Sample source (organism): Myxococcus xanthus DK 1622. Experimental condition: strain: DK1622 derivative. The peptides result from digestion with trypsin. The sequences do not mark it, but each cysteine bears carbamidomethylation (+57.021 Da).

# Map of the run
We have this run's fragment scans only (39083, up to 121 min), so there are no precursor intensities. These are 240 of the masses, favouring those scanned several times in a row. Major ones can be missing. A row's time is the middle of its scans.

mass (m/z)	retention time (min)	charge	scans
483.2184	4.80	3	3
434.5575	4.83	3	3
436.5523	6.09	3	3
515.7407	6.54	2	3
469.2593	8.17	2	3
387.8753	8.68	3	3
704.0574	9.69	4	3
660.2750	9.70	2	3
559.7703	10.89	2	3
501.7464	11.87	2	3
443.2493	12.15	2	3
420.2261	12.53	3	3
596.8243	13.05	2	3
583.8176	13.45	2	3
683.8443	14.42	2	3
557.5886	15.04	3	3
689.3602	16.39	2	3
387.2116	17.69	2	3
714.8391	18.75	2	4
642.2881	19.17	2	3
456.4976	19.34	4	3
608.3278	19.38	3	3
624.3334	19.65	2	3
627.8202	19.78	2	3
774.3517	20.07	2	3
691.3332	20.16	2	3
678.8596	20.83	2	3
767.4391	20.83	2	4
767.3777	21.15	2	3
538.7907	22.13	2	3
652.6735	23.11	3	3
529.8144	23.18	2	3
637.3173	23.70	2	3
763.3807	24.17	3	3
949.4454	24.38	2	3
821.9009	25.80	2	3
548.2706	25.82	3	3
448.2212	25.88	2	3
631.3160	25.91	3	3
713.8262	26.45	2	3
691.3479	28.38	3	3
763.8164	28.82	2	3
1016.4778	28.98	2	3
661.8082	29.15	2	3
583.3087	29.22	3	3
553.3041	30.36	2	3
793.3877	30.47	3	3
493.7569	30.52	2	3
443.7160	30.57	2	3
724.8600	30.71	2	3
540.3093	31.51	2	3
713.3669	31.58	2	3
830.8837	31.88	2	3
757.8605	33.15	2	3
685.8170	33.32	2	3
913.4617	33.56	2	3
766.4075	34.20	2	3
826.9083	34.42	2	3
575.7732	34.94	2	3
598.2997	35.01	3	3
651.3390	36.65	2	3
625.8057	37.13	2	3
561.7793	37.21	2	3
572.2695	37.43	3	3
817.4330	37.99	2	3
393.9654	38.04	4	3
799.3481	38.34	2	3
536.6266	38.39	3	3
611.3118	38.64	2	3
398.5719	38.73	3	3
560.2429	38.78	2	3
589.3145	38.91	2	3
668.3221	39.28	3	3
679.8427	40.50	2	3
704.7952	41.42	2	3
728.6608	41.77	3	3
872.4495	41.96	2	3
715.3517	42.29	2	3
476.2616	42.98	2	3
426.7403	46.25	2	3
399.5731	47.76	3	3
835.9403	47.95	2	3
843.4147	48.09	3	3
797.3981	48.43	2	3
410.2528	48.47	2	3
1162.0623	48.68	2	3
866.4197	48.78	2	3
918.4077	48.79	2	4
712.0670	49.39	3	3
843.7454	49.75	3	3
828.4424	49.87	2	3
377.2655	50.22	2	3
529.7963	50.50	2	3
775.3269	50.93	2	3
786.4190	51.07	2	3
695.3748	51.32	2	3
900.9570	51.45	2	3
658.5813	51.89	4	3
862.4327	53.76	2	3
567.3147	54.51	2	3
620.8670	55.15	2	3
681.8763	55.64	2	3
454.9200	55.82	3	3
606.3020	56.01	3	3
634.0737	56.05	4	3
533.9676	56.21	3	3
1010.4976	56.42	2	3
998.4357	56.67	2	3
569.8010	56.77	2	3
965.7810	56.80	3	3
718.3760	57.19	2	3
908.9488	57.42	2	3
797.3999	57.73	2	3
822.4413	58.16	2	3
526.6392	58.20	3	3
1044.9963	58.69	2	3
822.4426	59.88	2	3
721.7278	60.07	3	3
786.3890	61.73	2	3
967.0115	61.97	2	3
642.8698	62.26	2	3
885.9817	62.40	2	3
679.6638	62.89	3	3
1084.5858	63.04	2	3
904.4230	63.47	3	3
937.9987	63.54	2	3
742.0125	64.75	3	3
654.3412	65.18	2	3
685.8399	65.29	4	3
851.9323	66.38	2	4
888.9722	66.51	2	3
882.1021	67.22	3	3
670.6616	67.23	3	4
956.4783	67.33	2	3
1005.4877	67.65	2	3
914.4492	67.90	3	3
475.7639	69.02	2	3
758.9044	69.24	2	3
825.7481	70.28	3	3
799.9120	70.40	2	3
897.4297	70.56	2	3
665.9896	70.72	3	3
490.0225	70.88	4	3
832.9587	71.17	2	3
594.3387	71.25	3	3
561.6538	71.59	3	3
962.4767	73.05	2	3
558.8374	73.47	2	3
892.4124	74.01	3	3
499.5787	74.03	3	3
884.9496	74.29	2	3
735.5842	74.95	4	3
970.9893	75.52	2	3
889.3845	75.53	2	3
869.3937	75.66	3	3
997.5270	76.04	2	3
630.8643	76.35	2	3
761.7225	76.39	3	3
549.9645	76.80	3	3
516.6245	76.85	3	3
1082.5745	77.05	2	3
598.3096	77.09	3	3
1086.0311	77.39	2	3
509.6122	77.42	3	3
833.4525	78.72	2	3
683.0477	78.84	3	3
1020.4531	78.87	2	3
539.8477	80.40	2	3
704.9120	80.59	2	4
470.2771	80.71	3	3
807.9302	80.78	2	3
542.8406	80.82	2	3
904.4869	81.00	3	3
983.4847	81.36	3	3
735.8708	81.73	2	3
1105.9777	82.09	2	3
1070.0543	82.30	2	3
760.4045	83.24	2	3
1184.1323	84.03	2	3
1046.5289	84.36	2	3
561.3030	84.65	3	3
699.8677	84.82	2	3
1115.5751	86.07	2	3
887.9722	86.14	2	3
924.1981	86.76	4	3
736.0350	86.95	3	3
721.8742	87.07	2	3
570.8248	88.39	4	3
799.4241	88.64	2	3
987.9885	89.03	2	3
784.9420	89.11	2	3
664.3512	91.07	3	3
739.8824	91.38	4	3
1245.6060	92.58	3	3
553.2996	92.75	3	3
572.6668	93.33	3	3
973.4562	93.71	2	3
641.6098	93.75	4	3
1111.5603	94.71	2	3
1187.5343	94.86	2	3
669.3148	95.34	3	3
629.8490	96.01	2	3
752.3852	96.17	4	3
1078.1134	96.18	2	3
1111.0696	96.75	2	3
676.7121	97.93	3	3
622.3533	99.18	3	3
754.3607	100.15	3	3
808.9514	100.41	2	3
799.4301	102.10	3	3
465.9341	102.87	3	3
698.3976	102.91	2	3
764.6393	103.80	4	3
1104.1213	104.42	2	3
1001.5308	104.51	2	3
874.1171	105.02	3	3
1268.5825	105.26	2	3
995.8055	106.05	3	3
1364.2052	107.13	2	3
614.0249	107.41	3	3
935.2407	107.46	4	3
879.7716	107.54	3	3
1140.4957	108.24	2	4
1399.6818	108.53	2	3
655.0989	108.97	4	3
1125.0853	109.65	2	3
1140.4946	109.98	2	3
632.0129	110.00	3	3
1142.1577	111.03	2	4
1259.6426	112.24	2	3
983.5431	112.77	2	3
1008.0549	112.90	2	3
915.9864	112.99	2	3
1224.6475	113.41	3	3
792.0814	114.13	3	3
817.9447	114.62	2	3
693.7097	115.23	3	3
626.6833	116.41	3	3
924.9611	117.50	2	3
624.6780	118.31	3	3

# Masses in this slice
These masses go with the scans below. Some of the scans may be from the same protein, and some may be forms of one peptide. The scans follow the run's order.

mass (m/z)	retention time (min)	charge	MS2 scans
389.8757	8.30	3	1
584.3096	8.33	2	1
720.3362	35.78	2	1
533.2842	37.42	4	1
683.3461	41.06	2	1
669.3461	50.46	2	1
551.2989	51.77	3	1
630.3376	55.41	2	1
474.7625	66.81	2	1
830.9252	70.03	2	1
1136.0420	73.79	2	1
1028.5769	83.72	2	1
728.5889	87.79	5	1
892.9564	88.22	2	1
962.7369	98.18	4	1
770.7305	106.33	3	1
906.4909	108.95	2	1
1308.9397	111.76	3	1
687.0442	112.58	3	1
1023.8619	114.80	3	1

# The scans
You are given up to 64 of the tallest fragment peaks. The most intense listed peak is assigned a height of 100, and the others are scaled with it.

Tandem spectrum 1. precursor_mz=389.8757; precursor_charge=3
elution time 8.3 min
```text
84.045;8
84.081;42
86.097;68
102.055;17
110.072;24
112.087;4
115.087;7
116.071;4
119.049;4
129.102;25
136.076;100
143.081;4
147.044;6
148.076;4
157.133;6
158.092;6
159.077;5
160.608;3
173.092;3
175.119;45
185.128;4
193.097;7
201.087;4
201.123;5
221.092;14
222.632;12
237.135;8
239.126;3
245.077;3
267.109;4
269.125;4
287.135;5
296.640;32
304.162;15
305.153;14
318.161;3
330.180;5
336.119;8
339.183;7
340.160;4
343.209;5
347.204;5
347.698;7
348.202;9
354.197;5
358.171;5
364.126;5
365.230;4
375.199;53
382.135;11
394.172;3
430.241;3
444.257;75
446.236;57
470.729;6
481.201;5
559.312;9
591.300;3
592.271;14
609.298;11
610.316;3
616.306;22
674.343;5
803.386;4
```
Match: KVHEDLAAER
Match confidence: 0.99
Protein: Replicative DNA helicase (dnaB, Q1D285)
Fragment annotation:
```text
84.045;8 (imm. E-H2O)
84.081;42 (imm. K-NH3)
86.097;68 (imm. L/I)
102.055;17 (imm. E)
110.072;24 (imm. H)
112.087;4 (imm. R-NH3)
115.087;7 (int(AA-CO))
116.071;4 (?)
119.049;4 (?)
129.102;25 (?)
136.076;100 (?)
143.081;4 (int(AA))
147.044;6 (?)
148.076;4 (?)
157.133;6 (int(LA-CO))
158.092;6 (y1-NH3)
159.077;5 (?)
160.608;3 (?)
173.092;3 (int(AE-CO))
175.119;45 (y1)
185.128;4 (int(LA))
193.097;7 (?)
201.087;4 (int(AE))
201.123;5 (?)
221.092;14 (?)
222.632;12 (?)
237.135;8 (int(VH))
239.126;3 (b4-NH3++)
245.077;3 (int(ED))
267.109;4 (int(HE))
269.125;4 (?)
287.135;5 (y2-NH3)
296.640;32 (b5-NH3++)
304.162;15 (y2)
305.153;14 (b5++)
318.161;3 (?)
330.180;5 (?)
336.119;8 (?)
339.183;7 (?)
340.160;4 (?)
343.209;5 (?)
347.204;5 (?)
347.698;7 (?)
348.202;9 (b3-NH3)
354.197;5 (?)
358.171;5 (y3-NH3)
364.126;5 (int(HED-H2O))
365.230;4 (b3)
375.199;53 (y3)
382.135;11 (int(HED))
394.172;3 (?)
430.241;3 (?)
444.257;75 (?)
446.236;57 (y4)
470.729;6 (y8++)
481.201;5 (int(VHED))
559.312;9 (?)
591.300;3 (?)
592.271;14 (b5-NH3)
609.298;11 (b5)
610.316;3 (?)
616.306;22 (?)
674.343;5 (y6)
803.386;4 (y7)
```

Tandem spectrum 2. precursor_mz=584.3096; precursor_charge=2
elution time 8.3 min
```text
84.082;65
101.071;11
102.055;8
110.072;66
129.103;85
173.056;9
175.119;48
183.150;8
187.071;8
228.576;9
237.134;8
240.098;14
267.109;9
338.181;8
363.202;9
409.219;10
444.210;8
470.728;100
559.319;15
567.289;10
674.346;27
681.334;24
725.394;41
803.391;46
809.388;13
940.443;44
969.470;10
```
The same neutral mass as scan 1, at another charge and at about the same time. Shared peaks include scan 1's y1, y6, y7 and y8++.
Match: KVHEDLAAER
Match confidence: 0.99
Protein: Replicative DNA helicase (dnaB, Q1D285)
Fragment annotation:
```text
84.082;65 (imm. K-NH3)
101.071;11 (?)
102.055;8 (imm. E)
110.072;66 (imm. H)
129.103;85 (?)
173.056;9 (?)
175.119;48 (y1)
183.150;8 (?)
187.071;8 (?)
228.576;9 (?)
237.134;8 (int(VH))
240.098;14 (?)
267.109;9 (int(HE))
338.181;8 (?)
363.202;9 (?)
409.219;10 (?)
444.210;8 (?)
470.728;100 (y8++)
559.319;15 (y5)
567.289;10 (?)
674.346;27 (y6)
681.334;24 (?)
725.394;41 (?)
803.391;46 (y7)
809.388;13 (?)
940.443;44 (y8)
969.470;10 (?)
```
Probably co-isolated: DGGEQNSAAYR/2 at m/z 584.26, with b2 173.056, y2 338.181, y3 409.219, y5 567.289, y6 681.334, y7 809.388

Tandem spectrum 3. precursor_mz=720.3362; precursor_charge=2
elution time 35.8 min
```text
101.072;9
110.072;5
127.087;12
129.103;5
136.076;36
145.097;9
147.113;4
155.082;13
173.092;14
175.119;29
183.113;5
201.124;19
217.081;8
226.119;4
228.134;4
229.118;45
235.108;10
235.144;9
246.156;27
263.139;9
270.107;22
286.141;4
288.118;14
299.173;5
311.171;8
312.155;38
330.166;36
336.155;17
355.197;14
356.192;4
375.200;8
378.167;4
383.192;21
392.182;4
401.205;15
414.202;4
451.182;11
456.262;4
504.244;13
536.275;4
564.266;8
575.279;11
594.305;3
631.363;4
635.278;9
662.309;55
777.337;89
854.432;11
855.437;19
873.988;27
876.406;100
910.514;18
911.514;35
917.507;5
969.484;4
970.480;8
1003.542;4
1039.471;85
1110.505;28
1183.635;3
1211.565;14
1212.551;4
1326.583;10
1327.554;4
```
Match: LDTAYVDSAEEAR
Match confidence: 0.99
Protein: STAS/SEC14 domain-containing protein (MXAN_1006, Q1DDK6)
Fragment annotation:
```text
101.072;9 (?)
110.072;5 (?)
127.087;12 (?)
129.103;5 (?)
136.076;36 (imm. Y)
145.097;9 (int(TA-CO))
147.113;4 (?)
155.082;13 (int(TA-H2O))
173.092;14 (int(TA))
175.119;29 (y1)
183.113;5 (?)
201.124;19 (a2)
217.081;8 (int(DT))
226.119;4 (?)
228.134;4 (?)
229.118;45 (b2)
235.108;10 (int(AY))
235.144;9 (int(YV-CO))
246.156;27 (y2)
263.139;9 (int(YV))
270.107;22 (int(DTA-H2O))
286.141;4 (?)
288.118;14 (int(DTA))
299.173;5 (?)
311.171;8 (?)
312.155;38 (b3-H2O)
330.166;36 (b3)
336.155;17 (int(TAY))
355.197;14 (?)
356.192;4 (?)
375.200;8 (y3)
378.167;4 (int(YVD))
383.192;21 (b4-H2O)
392.182;4 (?)
401.205;15 (b4)
414.202;4 (?)
451.182;11 (int(DTAY))
456.262;4 (?)
504.244;13 (y4)
536.275;4 (a5)
564.266;8 (b5)
575.279;11 (y5)
594.305;3 (?)
631.363;4 (?)
635.278;9 (?)
662.309;55 (y6)
777.337;89 (y7)
854.432;11 (?)
855.437;19 (?)
873.988;27 (?)
876.406;100 (y8)
910.514;18 (?)
911.514;35 (?)
917.507;5 (?)
969.484;4 (?)
970.480;8 (?)
1003.542;4 (?)
1039.471;85 (y9)
1110.505;28 (y10)
1183.635;3 (?)
1211.565;14 (y11)
1212.551;4 (?)
1326.583;10 (y12)
1327.554;4 (?)
```

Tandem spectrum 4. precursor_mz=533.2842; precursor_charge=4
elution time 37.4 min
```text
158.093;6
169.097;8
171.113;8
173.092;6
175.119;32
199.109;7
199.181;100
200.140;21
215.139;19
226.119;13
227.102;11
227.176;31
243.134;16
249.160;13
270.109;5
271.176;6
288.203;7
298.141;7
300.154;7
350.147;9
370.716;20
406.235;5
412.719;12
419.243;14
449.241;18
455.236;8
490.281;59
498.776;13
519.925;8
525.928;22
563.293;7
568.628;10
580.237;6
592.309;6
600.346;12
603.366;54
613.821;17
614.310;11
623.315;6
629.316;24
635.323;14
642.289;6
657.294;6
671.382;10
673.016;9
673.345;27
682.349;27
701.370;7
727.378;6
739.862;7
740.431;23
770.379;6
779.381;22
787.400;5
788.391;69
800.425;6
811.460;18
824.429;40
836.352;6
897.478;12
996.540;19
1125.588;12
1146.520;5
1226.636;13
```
Match: LLEAKPDHTEGQAHLAMLR
Match confidence: 0.99
Protein: Tetratricopeptide repeat protein (MXAN_6747, Q1CXK9)
Fragment annotation:
```text
158.093;6 (y1-NH3)
169.097;8 (?)
171.113;8 (?)
173.092;6 (?)
175.119;32 (y1)
199.109;7 (?)
199.181;100 (a2)
200.140;21 (int(AK))
215.139;19 (int(LE-CO))
226.119;13 (?)
227.102;11 (?)
227.176;31 (b2)
243.134;16 (int(LE))
249.160;13 (?)
270.109;5 (?)
271.176;6 (y2-NH3)
288.203;7 (y2)
298.141;7 (?)
300.154;7 (?)
350.147;9 (int(PDH))
370.716;20 (y6++)
406.235;5 (y7++)
412.719;12 (?)
419.243;14 (y3)
449.241;18 (?)
455.236;8 (y12+++)
490.281;59 (y4)
498.776;13 (y9++)
519.925;8 (?)
525.928;22 (y14+++)
563.293;7 (y10++)
568.628;10 (y15+++)
580.237;6 (int(PDHTE))
592.309;6 (y16+++)
600.346;12 (?)
603.366;54 (y5)
613.821;17 (y11++)
614.310;11 (?)
623.315;6 (?)
629.316;24 (?)
635.323;14 (y17+++)
642.289;6 (?)
657.294;6 (?)
671.382;10 (?)
673.016;9 (y18+++)
673.345;27 (y12-H2O++)
682.349;27 (y12++)
701.370;7 (?)
727.378;6 (?)
739.862;7 (y13++)
740.431;23 (y6)
770.379;6 (?)
779.381;22 (y14-H2O++)
787.400;5 (?)
788.391;69 (y14++)
800.425;6 (?)
811.460;18 (y7)
824.429;40 (?)
836.352;6 (?)
897.478;12 (?)
996.540;19 (y9)
1125.588;12 (y10)
1146.520;5 (?)
1226.636;13 (y11)
```

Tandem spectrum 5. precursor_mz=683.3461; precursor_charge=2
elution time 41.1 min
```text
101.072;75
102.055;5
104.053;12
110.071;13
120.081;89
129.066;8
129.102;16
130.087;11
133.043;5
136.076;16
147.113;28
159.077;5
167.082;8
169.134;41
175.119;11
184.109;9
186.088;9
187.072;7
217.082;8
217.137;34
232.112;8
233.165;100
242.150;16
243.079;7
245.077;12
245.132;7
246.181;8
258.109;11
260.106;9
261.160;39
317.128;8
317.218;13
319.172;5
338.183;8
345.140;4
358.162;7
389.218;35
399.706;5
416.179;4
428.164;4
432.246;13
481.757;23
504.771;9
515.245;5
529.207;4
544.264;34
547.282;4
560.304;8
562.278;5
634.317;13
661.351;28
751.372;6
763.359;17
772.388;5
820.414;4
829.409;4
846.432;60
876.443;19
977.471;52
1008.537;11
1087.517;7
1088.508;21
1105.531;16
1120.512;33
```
Match: FLQMGQTQDAVK
Match confidence: 0.99
Protein: Tetratricopeptide repeat protein (MXAN_6747, Q1CXK9)
Fragment annotation:
```text
101.072;75 (imm. Q)
102.055;5 (?)
104.053;12 (imm. M)
110.071;13 (?)
120.081;89 (imm. F)
129.066;8 (?)
129.102;16 (y1-H2O)
130.087;11 (y1-NH3)
133.043;5 (?)
136.076;16 (?)
147.113;28 (y1)
159.077;5 (int(DA-CO))
167.082;8 (?)
169.134;41 (?)
175.119;11 (?)
184.109;9 (?)
186.088;9 (int(GQ))
187.072;7 (int(DA))
217.082;8 (?)
217.137;34 (?)
232.112;8 (int(QM-CO))
233.165;100 (a2)
242.150;16 (int(LQ))
243.079;7 (?)
245.077;12 (?)
245.132;7 (?)
246.181;8 (y2)
258.109;11 (?)
260.106;9 (int(QM))
261.160;39 (b2)
317.128;8 (int(QMG))
317.218;13 (y3)
319.172;5 (?)
338.183;8 (?)
345.140;4 (int(TQD))
358.162;7 (?)
389.218;35 (b3)
399.706;5 (?)
416.179;4 (int(TQDA))
428.164;4 (?)
432.246;13 (y4)
481.757;23 (?)
504.771;9 (?)
515.245;5 (?)
529.207;4 (?)
544.264;34 (y10-H2O++)
547.282;4 (?)
560.304;8 (y5)
562.278;5 (?)
634.317;13 (?)
661.351;28 (y6)
751.372;6 (?)
763.359;17 (?)
772.388;5 (y7-NH3)
820.414;4 (?)
829.409;4 (y8-NH3)
846.432;60 (y8)
876.443;19 (?)
977.471;52 (y9)
1008.537;11 (?)
1087.517;7 (y10-H2O)
1088.508;21 (y10-NH3)
1105.531;16 (y10)
1120.512;33 (b10)
```

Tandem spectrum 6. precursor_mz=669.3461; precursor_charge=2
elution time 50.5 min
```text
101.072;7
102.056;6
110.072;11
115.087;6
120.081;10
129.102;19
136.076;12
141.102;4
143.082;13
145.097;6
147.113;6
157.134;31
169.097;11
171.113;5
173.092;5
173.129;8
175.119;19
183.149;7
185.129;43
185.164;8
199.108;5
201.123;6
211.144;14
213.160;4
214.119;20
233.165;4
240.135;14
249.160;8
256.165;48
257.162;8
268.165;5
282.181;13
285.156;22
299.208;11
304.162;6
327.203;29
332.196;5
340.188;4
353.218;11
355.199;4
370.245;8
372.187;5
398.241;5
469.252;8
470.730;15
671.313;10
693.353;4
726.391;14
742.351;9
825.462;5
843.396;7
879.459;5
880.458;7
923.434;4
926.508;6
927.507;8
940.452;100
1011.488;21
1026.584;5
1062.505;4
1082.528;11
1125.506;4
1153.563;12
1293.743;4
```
Match: ALAAAPTAGYFER
Match confidence: 0.99
Protein: Tetratricopeptide repeat protein (MXAN_6747, Q1CXK9)
Fragment annotation:
```text
101.072;7 (?)
102.056;6 (imm. E)
110.072;11 (?)
115.087;6 (int(AA-CO))
120.081;10 (imm. F)
129.102;19 (?)
136.076;12 (imm. Y)
141.102;4 (int(AP-CO))
143.082;13 (int(AA))
145.097;6 (int(TA-CO))
147.113;6 (?)
157.134;31 (a2)
169.097;11 (int(AP))
171.113;5 (int(PT-CO))
173.092;5 (int(TA))
173.129;8 (?)
175.119;19 (y1)
183.149;7 (?)
185.129;43 (b2)
185.164;8 (?)
199.108;5 (int(PT))
201.123;6 (?)
211.144;14 (?)
213.160;4 (?)
214.119;20 (int(AAA))
233.165;4 (?)
240.135;14 (int(AAP))
249.160;8 (?)
256.165;48 (b3)
257.162;8 (?)
268.165;5 (?)
282.181;13 (?)
285.156;22 (?)
299.208;11 (a4)
304.162;6 (y2)
327.203;29 (b4)
332.196;5 (?)
340.188;4 (?)
353.218;11 (?)
355.199;4 (?)
370.245;8 (a5)
372.187;5 (?)
398.241;5 (b5)
469.252;8 (?)
470.730;15 (y8++)
671.313;10 (y5)
693.353;4 (?)
726.391;14 (?)
742.351;9 (y6)
825.462;5 (?)
843.396;7 (y7)
879.459;5 (?)
880.458;7 (?)
923.434;4 (y8-NH3)
926.508;6 (?)
927.507;8 (?)
940.452;100 (y8)
1011.488;21 (y9)
1026.584;5 (?)
1062.505;4 (?)
1082.528;11 (y10)
1125.506;4 (?)
1153.563;12 (y11)
1293.743;4 (?)
```

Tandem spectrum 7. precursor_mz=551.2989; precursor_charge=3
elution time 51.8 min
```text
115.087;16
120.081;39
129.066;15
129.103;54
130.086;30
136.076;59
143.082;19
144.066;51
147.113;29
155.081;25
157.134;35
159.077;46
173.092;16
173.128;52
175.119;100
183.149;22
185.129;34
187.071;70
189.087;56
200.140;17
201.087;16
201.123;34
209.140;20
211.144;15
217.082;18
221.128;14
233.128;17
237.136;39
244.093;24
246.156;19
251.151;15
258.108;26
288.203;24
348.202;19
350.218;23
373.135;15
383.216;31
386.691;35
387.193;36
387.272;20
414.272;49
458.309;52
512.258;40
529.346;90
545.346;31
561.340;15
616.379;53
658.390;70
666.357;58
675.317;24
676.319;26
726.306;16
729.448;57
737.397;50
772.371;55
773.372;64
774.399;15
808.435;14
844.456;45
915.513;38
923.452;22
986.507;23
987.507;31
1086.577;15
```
Match: VHLSTGAAADAEAAVLR
Match confidence: 0.99
Protein: Tetratricopeptide repeat protein (MXAN_6747, Q1CXK9)
Fragment annotation:
```text
115.087;16 (?)
120.081;39 (?)
129.066;15 (?)
129.103;54 (?)
130.086;30 (?)
136.076;59 (?)
143.082;19 (?)
144.066;51 (?)
147.113;29 (?)
155.081;25 (?)
157.134;35 (?)
159.077;46 (?)
173.092;16 (?)
173.128;52 (?)
175.119;100 (y1)
183.149;22 (?)
185.129;34 (?)
187.071;70 (?)
189.087;56 (?)
200.140;17 (?)
201.087;16 (?)
201.123;34 (?)
209.140;20 (a2)
211.144;15 (?)
217.082;18 (?)
221.128;14 (?)
233.128;17 (?)
237.136;39 (b2)
244.093;24 (?)
246.156;19 (?)
251.151;15 (?)
258.108;26 (int(AAD))
288.203;24 (y2)
348.202;19 (?)
350.218;23 (b3)
373.135;15 (?)
383.216;31 (?)
386.691;35 (?)
387.193;36 (?)
387.272;20 (y3)
414.272;49 (?)
458.309;52 (y4)
512.258;40 (?)
529.346;90 (y5)
545.346;31 (?)
561.340;15 (?)
616.379;53 (?)
658.390;70 (y6)
666.357;58 (b7)
675.317;24 (?)
676.319;26 (?)
726.306;16 (?)
729.448;57 (?)
737.397;50 (b8)
772.371;55 (?)
773.372;64 (?)
774.399;15 (?)
808.435;14 (b9)
844.456;45 (y8)
915.513;38 (?)
923.452;22 (b10)
986.507;23 (?)
987.507;31 (?)
1086.577;15 (?)
```

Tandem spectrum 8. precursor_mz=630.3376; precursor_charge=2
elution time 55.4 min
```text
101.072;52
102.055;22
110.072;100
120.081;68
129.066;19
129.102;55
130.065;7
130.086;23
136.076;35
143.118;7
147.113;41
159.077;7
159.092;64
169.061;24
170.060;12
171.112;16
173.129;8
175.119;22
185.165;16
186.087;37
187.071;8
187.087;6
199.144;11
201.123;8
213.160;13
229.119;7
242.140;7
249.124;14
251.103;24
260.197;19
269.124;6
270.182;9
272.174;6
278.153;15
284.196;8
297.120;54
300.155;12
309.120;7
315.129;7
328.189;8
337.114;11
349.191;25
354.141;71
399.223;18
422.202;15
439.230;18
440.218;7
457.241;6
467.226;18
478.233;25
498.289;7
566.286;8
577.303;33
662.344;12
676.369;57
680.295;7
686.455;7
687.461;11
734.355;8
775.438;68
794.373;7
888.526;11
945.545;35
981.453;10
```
Match: EGQGLVVVEAMK
Match confidence: 0.99
Protein: Biotin/lipoic acid binding domain protein (MXAN_1110, Q1DDA3)
Fragment annotation:
```text
101.072;52 (imm. Q)
102.055;22 (a1)
110.072;100 (?)
120.081;68 (?)
129.066;19 (?)
129.102;55 (y1-H2O)
130.065;7 (?)
130.086;23 (y1-NH3)
136.076;35 (?)
143.118;7 (?)
147.113;41 (y1)
159.077;7 (a2)
159.092;64 (?)
169.061;24 (b2-H2O)
170.060;12 (?)
171.112;16 (?)
173.129;8 (?)
175.119;22 (?)
185.165;16 (?)
186.087;37 (?)
187.071;8 (b2)
187.087;6 (?)
199.144;11 (?)
201.123;8 (?)
213.160;13 (?)
229.119;7 (?)
242.140;7 (?)
249.124;14 (?)
251.103;24 (?)
260.197;19 (?)
269.124;6 (?)
270.182;9 (int(GLV))
272.174;6 (?)
278.153;15 (y2)
284.196;8 (?)
297.120;54 (b3-H2O)
300.155;12 (int(VEA))
309.120;7 (?)
315.129;7 (b3)
328.189;8 (int(VVE))
337.114;11 (?)
349.191;25 (y3)
354.141;71 (b4-H2O)
399.223;18 (int(VVEA))
422.202;15 (?)
439.230;18 (?)
440.218;7 (?)
457.241;6 (?)
467.226;18 (b5-H2O)
478.233;25 (y4)
498.289;7 (?)
566.286;8 (?)
577.303;33 (y5)
662.344;12 (?)
676.369;57 (y6)
680.295;7 (?)
686.455;7 (?)
687.461;11 (?)
734.355;8 (?)
775.438;68 (y7)
794.373;7 (?)
888.526;11 (y8)
945.545;35 (y9)
981.453;10 (?)
```

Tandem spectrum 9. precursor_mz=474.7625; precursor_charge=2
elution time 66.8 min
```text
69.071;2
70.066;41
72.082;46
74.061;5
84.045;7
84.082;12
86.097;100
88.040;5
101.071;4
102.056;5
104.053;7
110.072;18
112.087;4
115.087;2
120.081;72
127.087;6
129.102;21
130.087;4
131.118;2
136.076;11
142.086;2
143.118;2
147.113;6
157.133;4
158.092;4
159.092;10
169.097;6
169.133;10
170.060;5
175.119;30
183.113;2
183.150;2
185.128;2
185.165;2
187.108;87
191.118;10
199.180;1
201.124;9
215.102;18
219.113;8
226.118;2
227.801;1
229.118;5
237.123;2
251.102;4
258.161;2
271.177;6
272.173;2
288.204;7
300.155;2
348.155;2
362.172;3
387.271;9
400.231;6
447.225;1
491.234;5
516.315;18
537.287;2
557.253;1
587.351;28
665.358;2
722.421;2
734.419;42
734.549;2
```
Match: DVFAEVLR
Match confidence: 0.99
Protein: Tetratricopeptide repeat protein (MXAN_6747, Q1CXK9)
Fragment annotation:
```text
69.071;2 (?)
70.066;41 (?)
72.082;46 (imm. V)
74.061;5 (?)
84.045;7 (imm. E-H2O)
84.082;12 (?)
86.097;100 (imm. L/I)
88.040;5 (a1)
101.071;4 (?)
102.056;5 (imm. E)
104.053;7 (?)
110.072;18 (?)
112.087;4 (imm. R-NH3)
115.087;2 (?)
120.081;72 (imm. F)
127.087;6 (?)
129.102;21 (?)
130.087;4 (?)
131.118;2 (?)
136.076;11 (?)
142.086;2 (?)
143.118;2 (?)
147.113;6 (?)
157.133;4 (?)
158.092;4 (y1-NH3)
159.092;10 (?)
169.097;6 (?)
169.133;10 (?)
170.060;5 (?)
175.119;30 (y1)
183.113;2 (?)
183.150;2 (?)
185.128;2 (?)
185.165;2 (?)
187.108;87 (a2)
191.118;10 (int(FA-CO))
199.180;1 (?)
201.124;9 (int(EV-CO))
215.102;18 (b2)
219.113;8 (int(FA))
226.118;2 (?)
227.801;1 (?)
229.118;5 (int(EV))
237.123;2 (?)
251.102;4 (?)
258.161;2 (?)
271.177;6 (y2-NH3)
272.173;2 (?)
288.204;7 (y2)
300.155;2 (int(AEV))
348.155;2 (int(FAE))
362.172;3 (b3)
387.271;9 (y3)
400.231;6 (?)
447.225;1 (int(VFAE))
491.234;5 (?)
516.315;18 (y4)
537.287;2 (?)
557.253;1 (?)
587.351;28 (y5)
665.358;2 (?)
722.421;2 (?)
734.419;42 (y6)
734.549;2 (?)
```

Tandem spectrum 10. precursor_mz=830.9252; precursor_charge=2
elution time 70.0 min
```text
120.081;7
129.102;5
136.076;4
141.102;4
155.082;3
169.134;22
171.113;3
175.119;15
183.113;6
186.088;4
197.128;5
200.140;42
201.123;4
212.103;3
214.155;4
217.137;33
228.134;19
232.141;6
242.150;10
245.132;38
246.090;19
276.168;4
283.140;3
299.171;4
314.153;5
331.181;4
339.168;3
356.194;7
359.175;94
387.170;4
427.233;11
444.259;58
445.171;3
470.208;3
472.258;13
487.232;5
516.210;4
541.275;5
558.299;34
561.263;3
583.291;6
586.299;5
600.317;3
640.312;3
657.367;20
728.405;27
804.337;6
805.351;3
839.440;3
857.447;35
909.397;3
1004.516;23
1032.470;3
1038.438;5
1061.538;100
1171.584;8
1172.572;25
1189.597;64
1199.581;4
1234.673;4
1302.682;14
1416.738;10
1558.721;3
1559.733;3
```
Match: LMNIQGFEAVNPATR
Match confidence: 0.99
Protein: Type III secretion protein LcrD/AscV (MXAN_2463, Q1D9J0)
Fragment annotation:
```text
120.081;7 (imm. F)
129.102;5 (?)
136.076;4 (?)
141.102;4 (?)
155.082;3 (?)
169.134;22 (?)
171.113;3 (int(AV))
175.119;15 (y1)
183.113;6 (?)
186.088;4 (int(QG))
197.128;5 (?)
200.140;42 (int(NI-CO))
201.123;4 (?)
212.103;3 (int(NP))
214.155;4 (int(IQ-CO))
217.137;33 (a2)
228.134;19 (int(NI))
232.141;6 (?)
242.150;10 (int(IQ))
245.132;38 (b2)
246.090;19 (int(MN))
276.168;4 (y2)
283.140;3 (int(NPA))
299.171;4 (int(IQG))
314.153;5 (?)
331.181;4 (a3)
339.168;3 (?)
356.194;7 (y7-NH3++)
359.175;94 (b3)
387.170;4 (?)
427.233;11 (y4-NH3)
444.259;58 (y4)
445.171;3 (?)
470.208;3 (?)
472.258;13 (b4)
487.232;5 (int(MNIQ))
516.210;4 (?)
541.275;5 (y5-NH3)
558.299;34 (y5)
561.263;3 (?)
583.291;6 (b5-NH3)
586.299;5 (y11-H2O++)
600.317;3 (b5)
640.312;3 (b6-NH3)
657.367;20 (y6)
728.405;27 (y7)
804.337;6 (?)
805.351;3 (?)
839.440;3 (y8-H2O)
857.447;35 (y8)
909.397;3 (?)
1004.516;23 (y9)
1032.470;3 (?)
1038.438;5 (?)
1061.538;100 (y10)
1171.584;8 (y11-H2O)
1172.572;25 (y11-NH3)
1189.597;64 (y11)
1199.581;4 (b11-H2O)
1234.673;4 (?)
1302.682;14 (y12)
1416.738;10 (?)
1558.721;3 (?)
1559.733;3 (?)
```

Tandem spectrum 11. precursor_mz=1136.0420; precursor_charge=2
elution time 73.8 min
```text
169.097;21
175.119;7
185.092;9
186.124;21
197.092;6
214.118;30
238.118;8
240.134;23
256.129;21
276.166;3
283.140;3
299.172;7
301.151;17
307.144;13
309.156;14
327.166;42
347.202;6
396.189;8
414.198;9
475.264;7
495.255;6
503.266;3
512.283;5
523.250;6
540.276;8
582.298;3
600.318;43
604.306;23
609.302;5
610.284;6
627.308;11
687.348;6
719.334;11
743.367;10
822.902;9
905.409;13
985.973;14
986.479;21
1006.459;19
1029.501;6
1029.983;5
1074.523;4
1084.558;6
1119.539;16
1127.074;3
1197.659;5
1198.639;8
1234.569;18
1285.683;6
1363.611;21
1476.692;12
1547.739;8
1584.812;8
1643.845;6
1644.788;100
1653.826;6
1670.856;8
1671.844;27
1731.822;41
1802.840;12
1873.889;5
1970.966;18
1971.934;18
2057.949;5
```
Match: NVSPAASPALEDLTWDEQATR
Match confidence: 0.90
Protein: Lipoprotein (MXAN_7108, Q1CWK2)
Fragment annotation:
```text
169.097;21 (int(PA))
175.119;7 (y1)
185.092;9 (int(SP))
186.124;21 (a2)
197.092;6 (b2-NH3)
214.118;30 (b2)
238.118;8 (int(SPA-H2O))
240.134;23 (int(PAA))
256.129;21 (int(SPA))
276.166;3 (y2)
283.140;3 (b3-H2O)
299.172;7 (?)
301.151;17 (b3)
307.144;13 (?)
309.156;14 (?)
327.166;42 (int(SPAA))
347.202;6 (y3)
396.189;8 (?)
414.198;9 (?)
475.264;7 (y4)
495.255;6 (int(PAASPA))
503.266;3 (?)
512.283;5 (a6)
523.250;6 (b6-NH3)
540.276;8 (b6)
582.298;3 (?)
600.318;43 (?)
604.306;23 (y5)
609.302;5 (b7-H2O)
610.284;6 (b7-NH3)
627.308;11 (b7)
687.348;6 (?)
719.334;11 (y6)
743.367;10 (?)
822.902;9 (y14++)
905.409;13 (y7)
985.973;14 (y18++)
986.479;21 (y18++ M+1)
1006.459;19 (y8)
1029.501;6 (y19++)
1029.983;5 (?)
1074.523;4 (?)
1084.558;6 (?)
1119.539;16 (y9)
1127.074;3 (?)
1197.659;5 (?)
1198.639;8 (?)
1234.569;18 (y10)
1285.683;6 (?)
1363.611;21 (y11)
1476.692;12 (y12)
1547.739;8 (y13)
1584.812;8 (?)
1643.845;6 (?)
1644.788;100 (y14)
1653.826;6 (?)
1670.856;8 (?)
1671.844;27 (?)
1731.822;41 (y15)
1802.840;12 (y16)
1873.889;5 (y17)
1970.966;18 (y18)
1971.934;18 (?)
2057.949;5 (y19)
```

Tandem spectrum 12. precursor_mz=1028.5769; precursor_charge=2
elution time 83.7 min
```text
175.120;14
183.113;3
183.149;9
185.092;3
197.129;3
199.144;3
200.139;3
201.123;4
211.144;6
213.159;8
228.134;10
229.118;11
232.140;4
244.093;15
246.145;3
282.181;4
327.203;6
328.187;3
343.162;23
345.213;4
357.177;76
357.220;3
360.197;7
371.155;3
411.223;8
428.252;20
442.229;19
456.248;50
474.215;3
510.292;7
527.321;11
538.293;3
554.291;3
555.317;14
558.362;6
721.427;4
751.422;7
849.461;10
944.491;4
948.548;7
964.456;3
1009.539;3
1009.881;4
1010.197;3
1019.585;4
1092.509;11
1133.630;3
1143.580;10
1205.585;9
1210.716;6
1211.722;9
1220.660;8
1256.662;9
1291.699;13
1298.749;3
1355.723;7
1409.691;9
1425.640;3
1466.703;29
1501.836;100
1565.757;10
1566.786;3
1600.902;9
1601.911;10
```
Match: LDQVVPIASNAVQYAQIVK
Match confidence: 0.99
Protein: Replicative DNA helicase (dnaB, Q1D285)
Fragment annotation:
```text
175.120;14 (?)
183.113;3 (?)
183.149;9 (int(PI-CO))
185.092;3 (?)
197.129;3 (int(VP))
199.144;3 (int(VV))
200.139;3 (int(QV-CO))
201.123;4 (a2)
211.144;6 (int(PI))
213.159;8 (int(IV))
228.134;10 (int(QV))
229.118;11 (b2)
232.140;4 (?)
244.093;15 (int(DQ))
246.145;3 (?)
282.181;4 (int(PIA))
327.203;6 (int(QVV))
328.187;3 (?)
343.162;23 (int(DQV))
345.213;4 (?)
357.177;76 (b3)
357.220;3 (?)
360.197;7 (?)
371.155;3 (?)
411.223;8 (?)
428.252;20 (a4)
442.229;19 (int(DQVV))
456.248;50 (b4)
474.215;3 (?)
510.292;7 (y9++)
527.321;11 (a5)
538.293;3 (?)
554.291;3 (int(PIASNA))
555.317;14 (b5)
558.362;6 (y5)
721.427;4 (y6)
751.422;7 (y14++)
849.461;10 (?)
944.491;4 (?)
948.548;7 (y8)
964.456;3 (?)
1009.539;3 (?)
1009.881;4 (?)
1010.197;3 (?)
1019.585;4 (y9)
1092.509;11 (?)
1133.630;3 (y10)
1143.580;10 (?)
1205.585;9 (?)
1210.716;6 (?)
1211.722;9 (?)
1220.660;8 (y11)
1256.662;9 (?)
1291.699;13 (y12)
1298.749;3 (?)
1355.723;7 (?)
1409.691;9 (?)
1425.640;3 (?)
1466.703;29 (?)
1501.836;100 (y14)
1565.757;10 (?)
1566.786;3 (?)
1600.902;9 (y15)
1601.911;10 (y15 M+1)
```

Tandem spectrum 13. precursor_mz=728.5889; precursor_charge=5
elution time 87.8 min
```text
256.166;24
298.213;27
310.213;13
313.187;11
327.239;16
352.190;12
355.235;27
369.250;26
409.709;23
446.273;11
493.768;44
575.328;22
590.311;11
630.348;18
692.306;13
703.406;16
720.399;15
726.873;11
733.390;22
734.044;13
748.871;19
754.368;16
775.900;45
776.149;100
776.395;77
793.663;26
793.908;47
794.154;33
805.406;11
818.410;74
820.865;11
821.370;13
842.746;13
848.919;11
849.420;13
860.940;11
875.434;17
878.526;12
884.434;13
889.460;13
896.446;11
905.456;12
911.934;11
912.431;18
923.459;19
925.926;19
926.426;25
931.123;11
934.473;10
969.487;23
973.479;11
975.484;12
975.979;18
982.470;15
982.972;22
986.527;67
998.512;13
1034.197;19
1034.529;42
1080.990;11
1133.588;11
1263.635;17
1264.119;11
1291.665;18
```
Match: VAALLAPVLGAHPNDAGTHLNMALGTFPADKELSAR
Match confidence: 0.90
Protein: Tetratricopeptide repeat protein (MXAN_6747, Q1CXK9)
Fragment annotation:
```text
256.166;24 (int(AAL))
298.213;27 (int(ALL))
310.213;13 (int(PVL))
313.187;11 (?)
327.239;16 (a4)
352.190;12 (?)
355.235;27 (b4)
369.250;26 (int(AALL))
409.709;23 (?)
446.273;11 (y4)
493.768;44 (y9++)
575.328;22 (int(PVLGAH))
590.311;11 (?)
630.348;18 (?)
692.306;13 (?)
703.406;16 (y6)
720.399;15 (b15++)
726.873;11 (?)
733.390;22 (?)
734.044;13 (y21+++)
748.871;19 (?)
754.368;16 (?)
775.900;45 (?)
776.149;100 (?)
776.395;77 (?)
793.663;26 (?)
793.908;47 (?)
794.154;33 (?)
805.406;11 (?)
818.410;74 (?)
820.865;11 (?)
821.370;13 (?)
842.746;13 (y24+++)
848.919;11 (?)
849.420;13 (?)
860.940;11 (y16++)
875.434;17 (?)
878.526;12 (?)
884.434;13 (?)
889.460;13 (?)
896.446;11 (?)
905.456;12 (?)
911.934;11 (?)
912.431;18 (?)
923.459;19 (?)
925.926;19 (?)
926.426;25 (?)
931.123;11 (y27+++)
934.473;10 (?)
969.487;23 (y9-NH3)
973.479;11 (?)
975.484;12 (?)
975.979;18 (?)
982.470;15 (?)
982.972;22 (?)
986.527;67 (y9)
998.512;13 (?)
1034.197;19 (y30+++)
1034.529;42 (y30+++ M+1)
1080.990;11 (?)
1133.588;11 (y10)
1263.635;17 (y24++)
1264.119;11 (?)
1291.665;18 (y12)
```

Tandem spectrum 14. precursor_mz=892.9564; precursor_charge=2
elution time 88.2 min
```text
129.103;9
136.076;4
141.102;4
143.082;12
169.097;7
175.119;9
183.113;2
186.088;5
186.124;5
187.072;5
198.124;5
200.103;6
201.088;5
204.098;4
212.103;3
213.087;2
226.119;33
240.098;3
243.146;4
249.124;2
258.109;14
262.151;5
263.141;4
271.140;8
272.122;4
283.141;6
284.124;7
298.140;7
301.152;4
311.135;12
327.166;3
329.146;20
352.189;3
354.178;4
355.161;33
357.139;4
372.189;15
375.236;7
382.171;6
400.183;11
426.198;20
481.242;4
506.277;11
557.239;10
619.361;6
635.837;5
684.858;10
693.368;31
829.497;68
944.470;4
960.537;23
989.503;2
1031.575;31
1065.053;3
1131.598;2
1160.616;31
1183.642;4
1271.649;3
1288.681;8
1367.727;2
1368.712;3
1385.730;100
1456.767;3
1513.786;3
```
Match: AAEGAPQEAMPLLMLSR
Match confidence: 0.99
Protein: Tetratricopeptide repeat protein (MXAN_6747, Q1CXK9)
Fragment annotation:
```text
129.103;9 (?)
136.076;4 (?)
141.102;4 (int(AP-CO))
143.082;12 (b2)
169.097;7 (int(AP))
175.119;9 (y1)
183.113;2 (?)
186.088;5 (?)
186.124;5 (?)
187.072;5 (int(EG))
198.124;5 (int(PQ-CO))
200.103;6 (?)
201.088;5 (int(AE))
204.098;4 (?)
212.103;3 (?)
213.087;2 (?)
226.119;33 (int(PQ))
240.098;3 (int(QE-H2O))
243.146;4 (?)
249.124;2 (?)
258.109;14 (int(QE))
262.151;5 (y2)
263.141;4 (?)
271.140;8 (?)
272.122;4 (b3)
283.141;6 (?)
284.124;7 (?)
298.140;7 (?)
301.152;4 (a4)
311.135;12 (b4-H2O)
327.166;3 (?)
329.146;20 (b4)
352.189;3 (?)
354.178;4 (int(GAPQ))
355.161;33 (int(PQE))
357.139;4 (?)
372.189;15 (a5)
375.236;7 (y3)
382.171;6 (b5-H2O)
400.183;11 (b5)
426.198;20 (int(APQE))
481.242;4 (?)
506.277;11 (y4)
557.239;10 (int(PQEAM))
619.361;6 (y5)
635.837;5 (y11-H2O++)
684.858;10 (y12-NH3++)
693.368;31 (y12++)
829.497;68 (y7)
944.470;4 (?)
960.537;23 (y8)
989.503;2 (?)
1031.575;31 (y9)
1065.053;3 (?)
1131.598;2 (?)
1160.616;31 (y10)
1183.642;4 (?)
1271.649;3 (y11-NH3)
1288.681;8 (y11)
1367.727;2 (y12-H2O)
1368.712;3 (y12-NH3)
1385.730;100 (y12)
1456.767;3 (y13)
1513.786;3 (y14)
```

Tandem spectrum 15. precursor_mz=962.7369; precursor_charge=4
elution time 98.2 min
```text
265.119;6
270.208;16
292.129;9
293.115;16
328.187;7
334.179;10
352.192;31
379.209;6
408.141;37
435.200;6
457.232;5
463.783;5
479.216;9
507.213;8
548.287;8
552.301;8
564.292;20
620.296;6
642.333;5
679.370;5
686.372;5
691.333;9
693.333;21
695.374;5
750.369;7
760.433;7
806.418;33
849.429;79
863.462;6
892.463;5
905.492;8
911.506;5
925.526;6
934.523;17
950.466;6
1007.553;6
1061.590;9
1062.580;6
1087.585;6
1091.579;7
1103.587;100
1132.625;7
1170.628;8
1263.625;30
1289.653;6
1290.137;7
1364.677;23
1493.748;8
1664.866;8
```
Match: unknown

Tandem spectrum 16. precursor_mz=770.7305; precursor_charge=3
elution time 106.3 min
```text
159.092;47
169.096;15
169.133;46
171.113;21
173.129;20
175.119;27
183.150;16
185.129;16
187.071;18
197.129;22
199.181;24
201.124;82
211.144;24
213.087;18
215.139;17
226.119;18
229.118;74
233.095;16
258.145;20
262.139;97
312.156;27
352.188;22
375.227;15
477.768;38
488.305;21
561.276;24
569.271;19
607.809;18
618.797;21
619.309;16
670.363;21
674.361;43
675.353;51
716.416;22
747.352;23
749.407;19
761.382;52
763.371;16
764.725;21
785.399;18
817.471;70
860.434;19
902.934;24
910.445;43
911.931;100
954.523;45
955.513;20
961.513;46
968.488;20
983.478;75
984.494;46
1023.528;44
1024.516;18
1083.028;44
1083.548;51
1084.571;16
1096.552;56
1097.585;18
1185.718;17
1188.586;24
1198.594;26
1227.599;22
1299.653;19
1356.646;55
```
Match: EGDLRPVSELMEHTLDLLDK
Match confidence: 0.99
Protein: Replicative DNA helicase (dnaB, Q1D285)
Fragment annotation:
```text
159.092;47 (?)
169.096;15 (?)
169.133;46 (int(PV-CO))
171.113;21 (?)
173.129;20 (?)
175.119;27 (?)
183.150;16 (?)
185.129;16 (?)
187.071;18 (b2)
197.129;22 (int(PV))
199.181;24 (?)
201.124;82 (int(DL-CO))
211.144;24 (?)
213.087;18 (?)
215.139;17 (int(TL))
226.119;18 (?)
229.118;74 (int(DL))
233.095;16 (?)
258.145;20 (?)
262.139;97 (y2)
312.156;27 (?)
352.188;22 (?)
375.227;15 (y3)
477.768;38 (y8++)
488.305;21 (y4)
561.276;24 (?)
569.271;19 (?)
607.809;18 (y10++)
618.797;21 (?)
619.309;16 (?)
670.363;21 (y17+++)
674.361;43 (?)
675.353;51 (?)
716.416;22 (y6)
747.352;23 (b13++)
749.407;19 (b7-H2O)
761.382;52 (?)
763.371;16 (y13-H2O++)
764.725;21 (parent-H2O+++)
785.399;18 (?)
817.471;70 (y7)
860.434;19 (?)
902.934;24 (b16-H2O++)
910.445;43 (?)
911.931;100 (b16++)
954.523;45 (y8)
955.513;20 (?)
961.513;46 (?)
968.488;20 (b17++)
983.478;75 (b9)
984.494;46 (?)
1023.528;44 (?)
1024.516;18 (?)
1083.028;44 (?)
1083.548;51 (y9)
1084.571;16 (?)
1096.552;56 (b10)
1097.585;18 (?)
1185.718;17 (?)
1188.586;24 (?)
1198.594;26 (?)
1227.599;22 (b11)
1299.653;19 (?)
1356.646;55 (b12)
```

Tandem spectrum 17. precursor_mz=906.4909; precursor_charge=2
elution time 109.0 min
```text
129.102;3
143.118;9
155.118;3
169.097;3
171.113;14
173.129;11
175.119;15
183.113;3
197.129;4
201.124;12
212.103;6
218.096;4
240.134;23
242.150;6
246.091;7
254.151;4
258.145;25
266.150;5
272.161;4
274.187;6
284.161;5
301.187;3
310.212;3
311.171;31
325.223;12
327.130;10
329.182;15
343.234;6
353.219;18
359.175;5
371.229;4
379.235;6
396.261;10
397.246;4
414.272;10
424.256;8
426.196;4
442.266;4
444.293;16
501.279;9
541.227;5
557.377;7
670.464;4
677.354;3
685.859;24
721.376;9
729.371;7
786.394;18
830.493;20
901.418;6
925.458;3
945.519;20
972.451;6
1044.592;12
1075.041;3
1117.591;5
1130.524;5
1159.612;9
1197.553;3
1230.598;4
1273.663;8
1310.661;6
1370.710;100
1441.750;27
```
Match: GLSIAPNDVDCLLGLVR
Match confidence: 0.99
Protein: Tetratricopeptide repeat protein (MXAN_6747, Q1CXK9)
Fragment annotation:
```text
129.102;3 (?)
143.118;9 (a2)
155.118;3 (?)
169.097;3 (int(AP))
171.113;14 (b2)
173.129;11 (int(LS-CO))
175.119;15 (y1)
183.113;3 (int(LS-H2O))
197.129;4 (?)
201.124;12 (int(LS))
212.103;6 (int(PN))
218.096;4 (?)
240.134;23 (b3-H2O)
242.150;6 (?)
246.091;7 (?)
254.151;4 (int(SIA-H2O))
258.145;25 (b3)
266.150;5 (?)
272.161;4 (int(SIA))
274.187;6 (y2)
284.161;5 (?)
301.187;3 (?)
310.212;3 (?)
311.171;31 (?)
325.223;12 (?)
327.130;10 (int(PND))
329.182;15 (?)
343.234;6 (a4)
353.219;18 (b4-H2O)
359.175;5 (?)
371.229;4 (b4)
379.235;6 (?)
396.261;10 (?)
397.246;4 (?)
414.272;10 (a5)
424.256;8 (b5-H2O)
426.196;4 (int(PNDV))
442.266;4 (b5)
444.293;16 (y4)
501.279;9 (?)
541.227;5 (int(PNDVD))
557.377;7 (y5)
670.464;4 (y6)
677.354;3 (?)
685.859;24 (y12++)
721.376;9 (y13++)
729.371;7 (?)
786.394;18 (?)
830.493;20 (y7)
901.418;6 (?)
925.458;3 (?)
945.519;20 (y8)
972.451;6 (?)
1044.592;12 (y9)
1075.041;3 (?)
1117.591;5 (?)
1130.524;5 (?)
1159.612;9 (y10)
1197.553;3 (?)
1230.598;4 (?)
1273.663;8 (y11)
1310.661;6 (?)
1370.710;100 (y12)
1441.750;27 (y13)
```

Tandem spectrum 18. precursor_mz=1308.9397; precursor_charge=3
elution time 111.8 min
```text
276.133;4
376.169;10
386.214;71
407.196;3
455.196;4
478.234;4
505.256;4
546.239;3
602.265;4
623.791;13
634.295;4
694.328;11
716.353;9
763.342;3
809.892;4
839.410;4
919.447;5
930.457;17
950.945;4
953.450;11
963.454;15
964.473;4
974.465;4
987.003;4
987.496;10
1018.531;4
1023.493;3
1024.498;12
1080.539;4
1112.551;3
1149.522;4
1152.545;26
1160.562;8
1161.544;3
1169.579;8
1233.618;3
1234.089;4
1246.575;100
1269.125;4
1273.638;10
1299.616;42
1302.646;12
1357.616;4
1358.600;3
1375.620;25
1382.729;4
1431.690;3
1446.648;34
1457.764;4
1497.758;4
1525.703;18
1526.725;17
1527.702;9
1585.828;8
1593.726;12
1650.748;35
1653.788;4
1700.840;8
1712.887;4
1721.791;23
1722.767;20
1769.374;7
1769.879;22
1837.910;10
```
Match: no reliable match

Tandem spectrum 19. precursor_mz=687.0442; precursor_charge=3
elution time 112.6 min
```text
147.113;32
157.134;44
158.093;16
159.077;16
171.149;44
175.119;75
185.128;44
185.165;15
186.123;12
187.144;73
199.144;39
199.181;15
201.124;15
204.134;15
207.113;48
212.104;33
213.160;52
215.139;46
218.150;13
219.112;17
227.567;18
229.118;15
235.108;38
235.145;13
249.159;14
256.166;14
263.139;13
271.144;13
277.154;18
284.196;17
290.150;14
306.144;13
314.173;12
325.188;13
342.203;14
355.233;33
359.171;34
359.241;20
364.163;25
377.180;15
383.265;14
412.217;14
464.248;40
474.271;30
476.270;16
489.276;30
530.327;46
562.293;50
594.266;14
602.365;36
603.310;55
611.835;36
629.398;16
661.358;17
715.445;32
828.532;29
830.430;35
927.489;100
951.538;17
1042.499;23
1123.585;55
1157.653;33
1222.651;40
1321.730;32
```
Match: GTGTLVVYLLDPNIEDAIR
Match confidence: 0.90
Protein: Type III secretion protein LcrD/AscV (MXAN_2463, Q1D9J0)
Fragment annotation:
```text
147.113;32 (?)
157.134;44 (?)
158.093;16 (y1-NH3)
159.077;16 (b2)
171.149;44 (?)
175.119;75 (y1)
185.128;44 (?)
185.165;15 (?)
186.123;12 (?)
187.144;73 (?)
199.144;39 (?)
199.181;15 (?)
201.124;15 (?)
204.134;15 (?)
207.113;48 (?)
212.104;33 (?)
213.160;52 (?)
215.139;46 (?)
218.150;13 (?)
219.112;17 (?)
227.567;18 (?)
229.118;15 (?)
235.108;38 (?)
235.145;13 (?)
249.159;14 (?)
256.166;14 (?)
263.139;13 (?)
271.144;13 (?)
277.154;18 (?)
284.196;17 (?)
290.150;14 (?)
306.144;13 (?)
314.173;12 (?)
325.188;13 (int(PNI))
342.203;14 (int(LLD))
355.233;33 (?)
359.171;34 (?)
359.241;20 (y3)
364.163;25 (?)
377.180;15 (?)
383.265;14 (?)
412.217;14 (b5-H2O)
464.248;40 (y8++)
474.271;30 (y4)
476.270;16 (?)
489.276;30 (?)
530.327;46 (?)
562.293;50 (?)
594.266;14 (?)
602.365;36 (?)
603.310;55 (y5)
611.835;36 (?)
629.398;16 (?)
661.358;17 (?)
715.445;32 (?)
828.532;29 (?)
830.430;35 (y7)
927.489;100 (y8)
951.538;17 (?)
1042.499;23 (y9)
1123.585;55 (?)
1157.653;33 (?)
1222.651;40 (?)
1321.730;32 (?)
```
Probably co-isolated: FSFAALVVVGDGAGHVGVGLGK/3 at m/z 686.38, with y1 147.113, y2 204.134, b2 235.108, y6 530.327, y7 629.398, y11 951.538, y13 1123.585, y14 1222.651, y15 1321.730

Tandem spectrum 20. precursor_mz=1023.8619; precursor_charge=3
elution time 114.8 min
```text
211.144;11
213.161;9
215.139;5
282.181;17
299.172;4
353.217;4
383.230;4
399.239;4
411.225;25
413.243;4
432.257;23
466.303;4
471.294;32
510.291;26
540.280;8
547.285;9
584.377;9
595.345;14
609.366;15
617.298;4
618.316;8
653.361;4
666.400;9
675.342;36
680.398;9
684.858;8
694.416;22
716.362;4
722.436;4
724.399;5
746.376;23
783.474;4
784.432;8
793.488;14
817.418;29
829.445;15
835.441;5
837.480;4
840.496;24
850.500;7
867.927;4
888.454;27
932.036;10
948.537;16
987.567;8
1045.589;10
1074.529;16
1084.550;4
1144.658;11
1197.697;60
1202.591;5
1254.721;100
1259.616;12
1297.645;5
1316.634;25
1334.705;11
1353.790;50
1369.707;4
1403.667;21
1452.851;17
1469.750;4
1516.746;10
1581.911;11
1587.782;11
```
Match: unknown

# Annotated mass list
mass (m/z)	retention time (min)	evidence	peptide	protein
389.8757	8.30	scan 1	KVHEDLAAER	dnaB
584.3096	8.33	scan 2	KVHEDLAAER	dnaB
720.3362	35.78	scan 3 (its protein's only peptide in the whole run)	LDTAYVDSAEEAR	STAS/SEC14 domain-containing protein (Q1DDK6) (rests on one peptide)
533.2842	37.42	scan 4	LLEAKPDHTEGQAHLAMLR	Tetratricopeptide repeat protein (Q1CXK9)
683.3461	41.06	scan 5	FLQMGQTQDAVK	Tetratricopeptide repeat protein (Q1CXK9)
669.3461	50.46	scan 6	ALAAAPTAGYFER	Tetratricopeptide repeat protein (Q1CXK9)
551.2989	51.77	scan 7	VHLSTGAAADAEAAVLR	Tetratricopeptide repeat protein (Q1CXK9)
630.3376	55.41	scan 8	EGQGLVVVEAMK	Biotin/lipoic acid binding domain protein (Q1DDA3)
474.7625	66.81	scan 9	DVFAEVLR	Tetratricopeptide repeat protein (Q1CXK9)
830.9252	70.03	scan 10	LMNIQGFEAVNPATR	Type III secretion protein LcrD/AscV (Q1D9J0)
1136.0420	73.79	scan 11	NVSPAASPALEDLTWDEQATR	Lipoprotein (Q1CWK2)
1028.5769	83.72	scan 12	LDQVVPIASNAVQYAQIVK	dnaB
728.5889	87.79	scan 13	VAALLAPVLGAHPNDAGTHLNMALGTFPADKELSAR	Tetratricopeptide repeat protein (Q1CXK9)
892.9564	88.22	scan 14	AAEGAPQEAMPLLMLSR	Tetratricopeptide repeat protein (Q1CXK9)
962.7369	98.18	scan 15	not assigned	-
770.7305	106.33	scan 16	EGDLRPVSELMEHTLDLLDK	dnaB
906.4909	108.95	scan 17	GLSIAPNDVDCLLGLVR	Tetratricopeptide repeat protein (Q1CXK9)
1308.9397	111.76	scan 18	not assigned	-
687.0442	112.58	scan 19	GTGTLVVYLLDPNIEDAIR	Type III secretion protein LcrD/AscV (Q1D9J0)
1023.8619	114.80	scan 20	not assigned	-

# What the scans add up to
- Scans 1, 2, 12 and 16: 3 peptides of Replicative DNA helicase (dnaB, Q1D285). These scans cover residues 12-21, 95-113 and 159-178 of its 456 residues.
- Scans 4, 5, 6, 7, 9, 13, 14 and 17: 8 peptides of Tetratricopeptide repeat protein (MXAN_6747, Q1CXK9). These scans cover residues 12-23, 28-80, 94-106, 163-179, 262-269 and 328-363 of its 389 residues.
- Scans 10 and 19: 2 peptides of Type III secretion protein LcrD/AscV (MXAN_2463, Q1D9J0). These scans cover residues 455-469 and 602-620 of its 707 residues.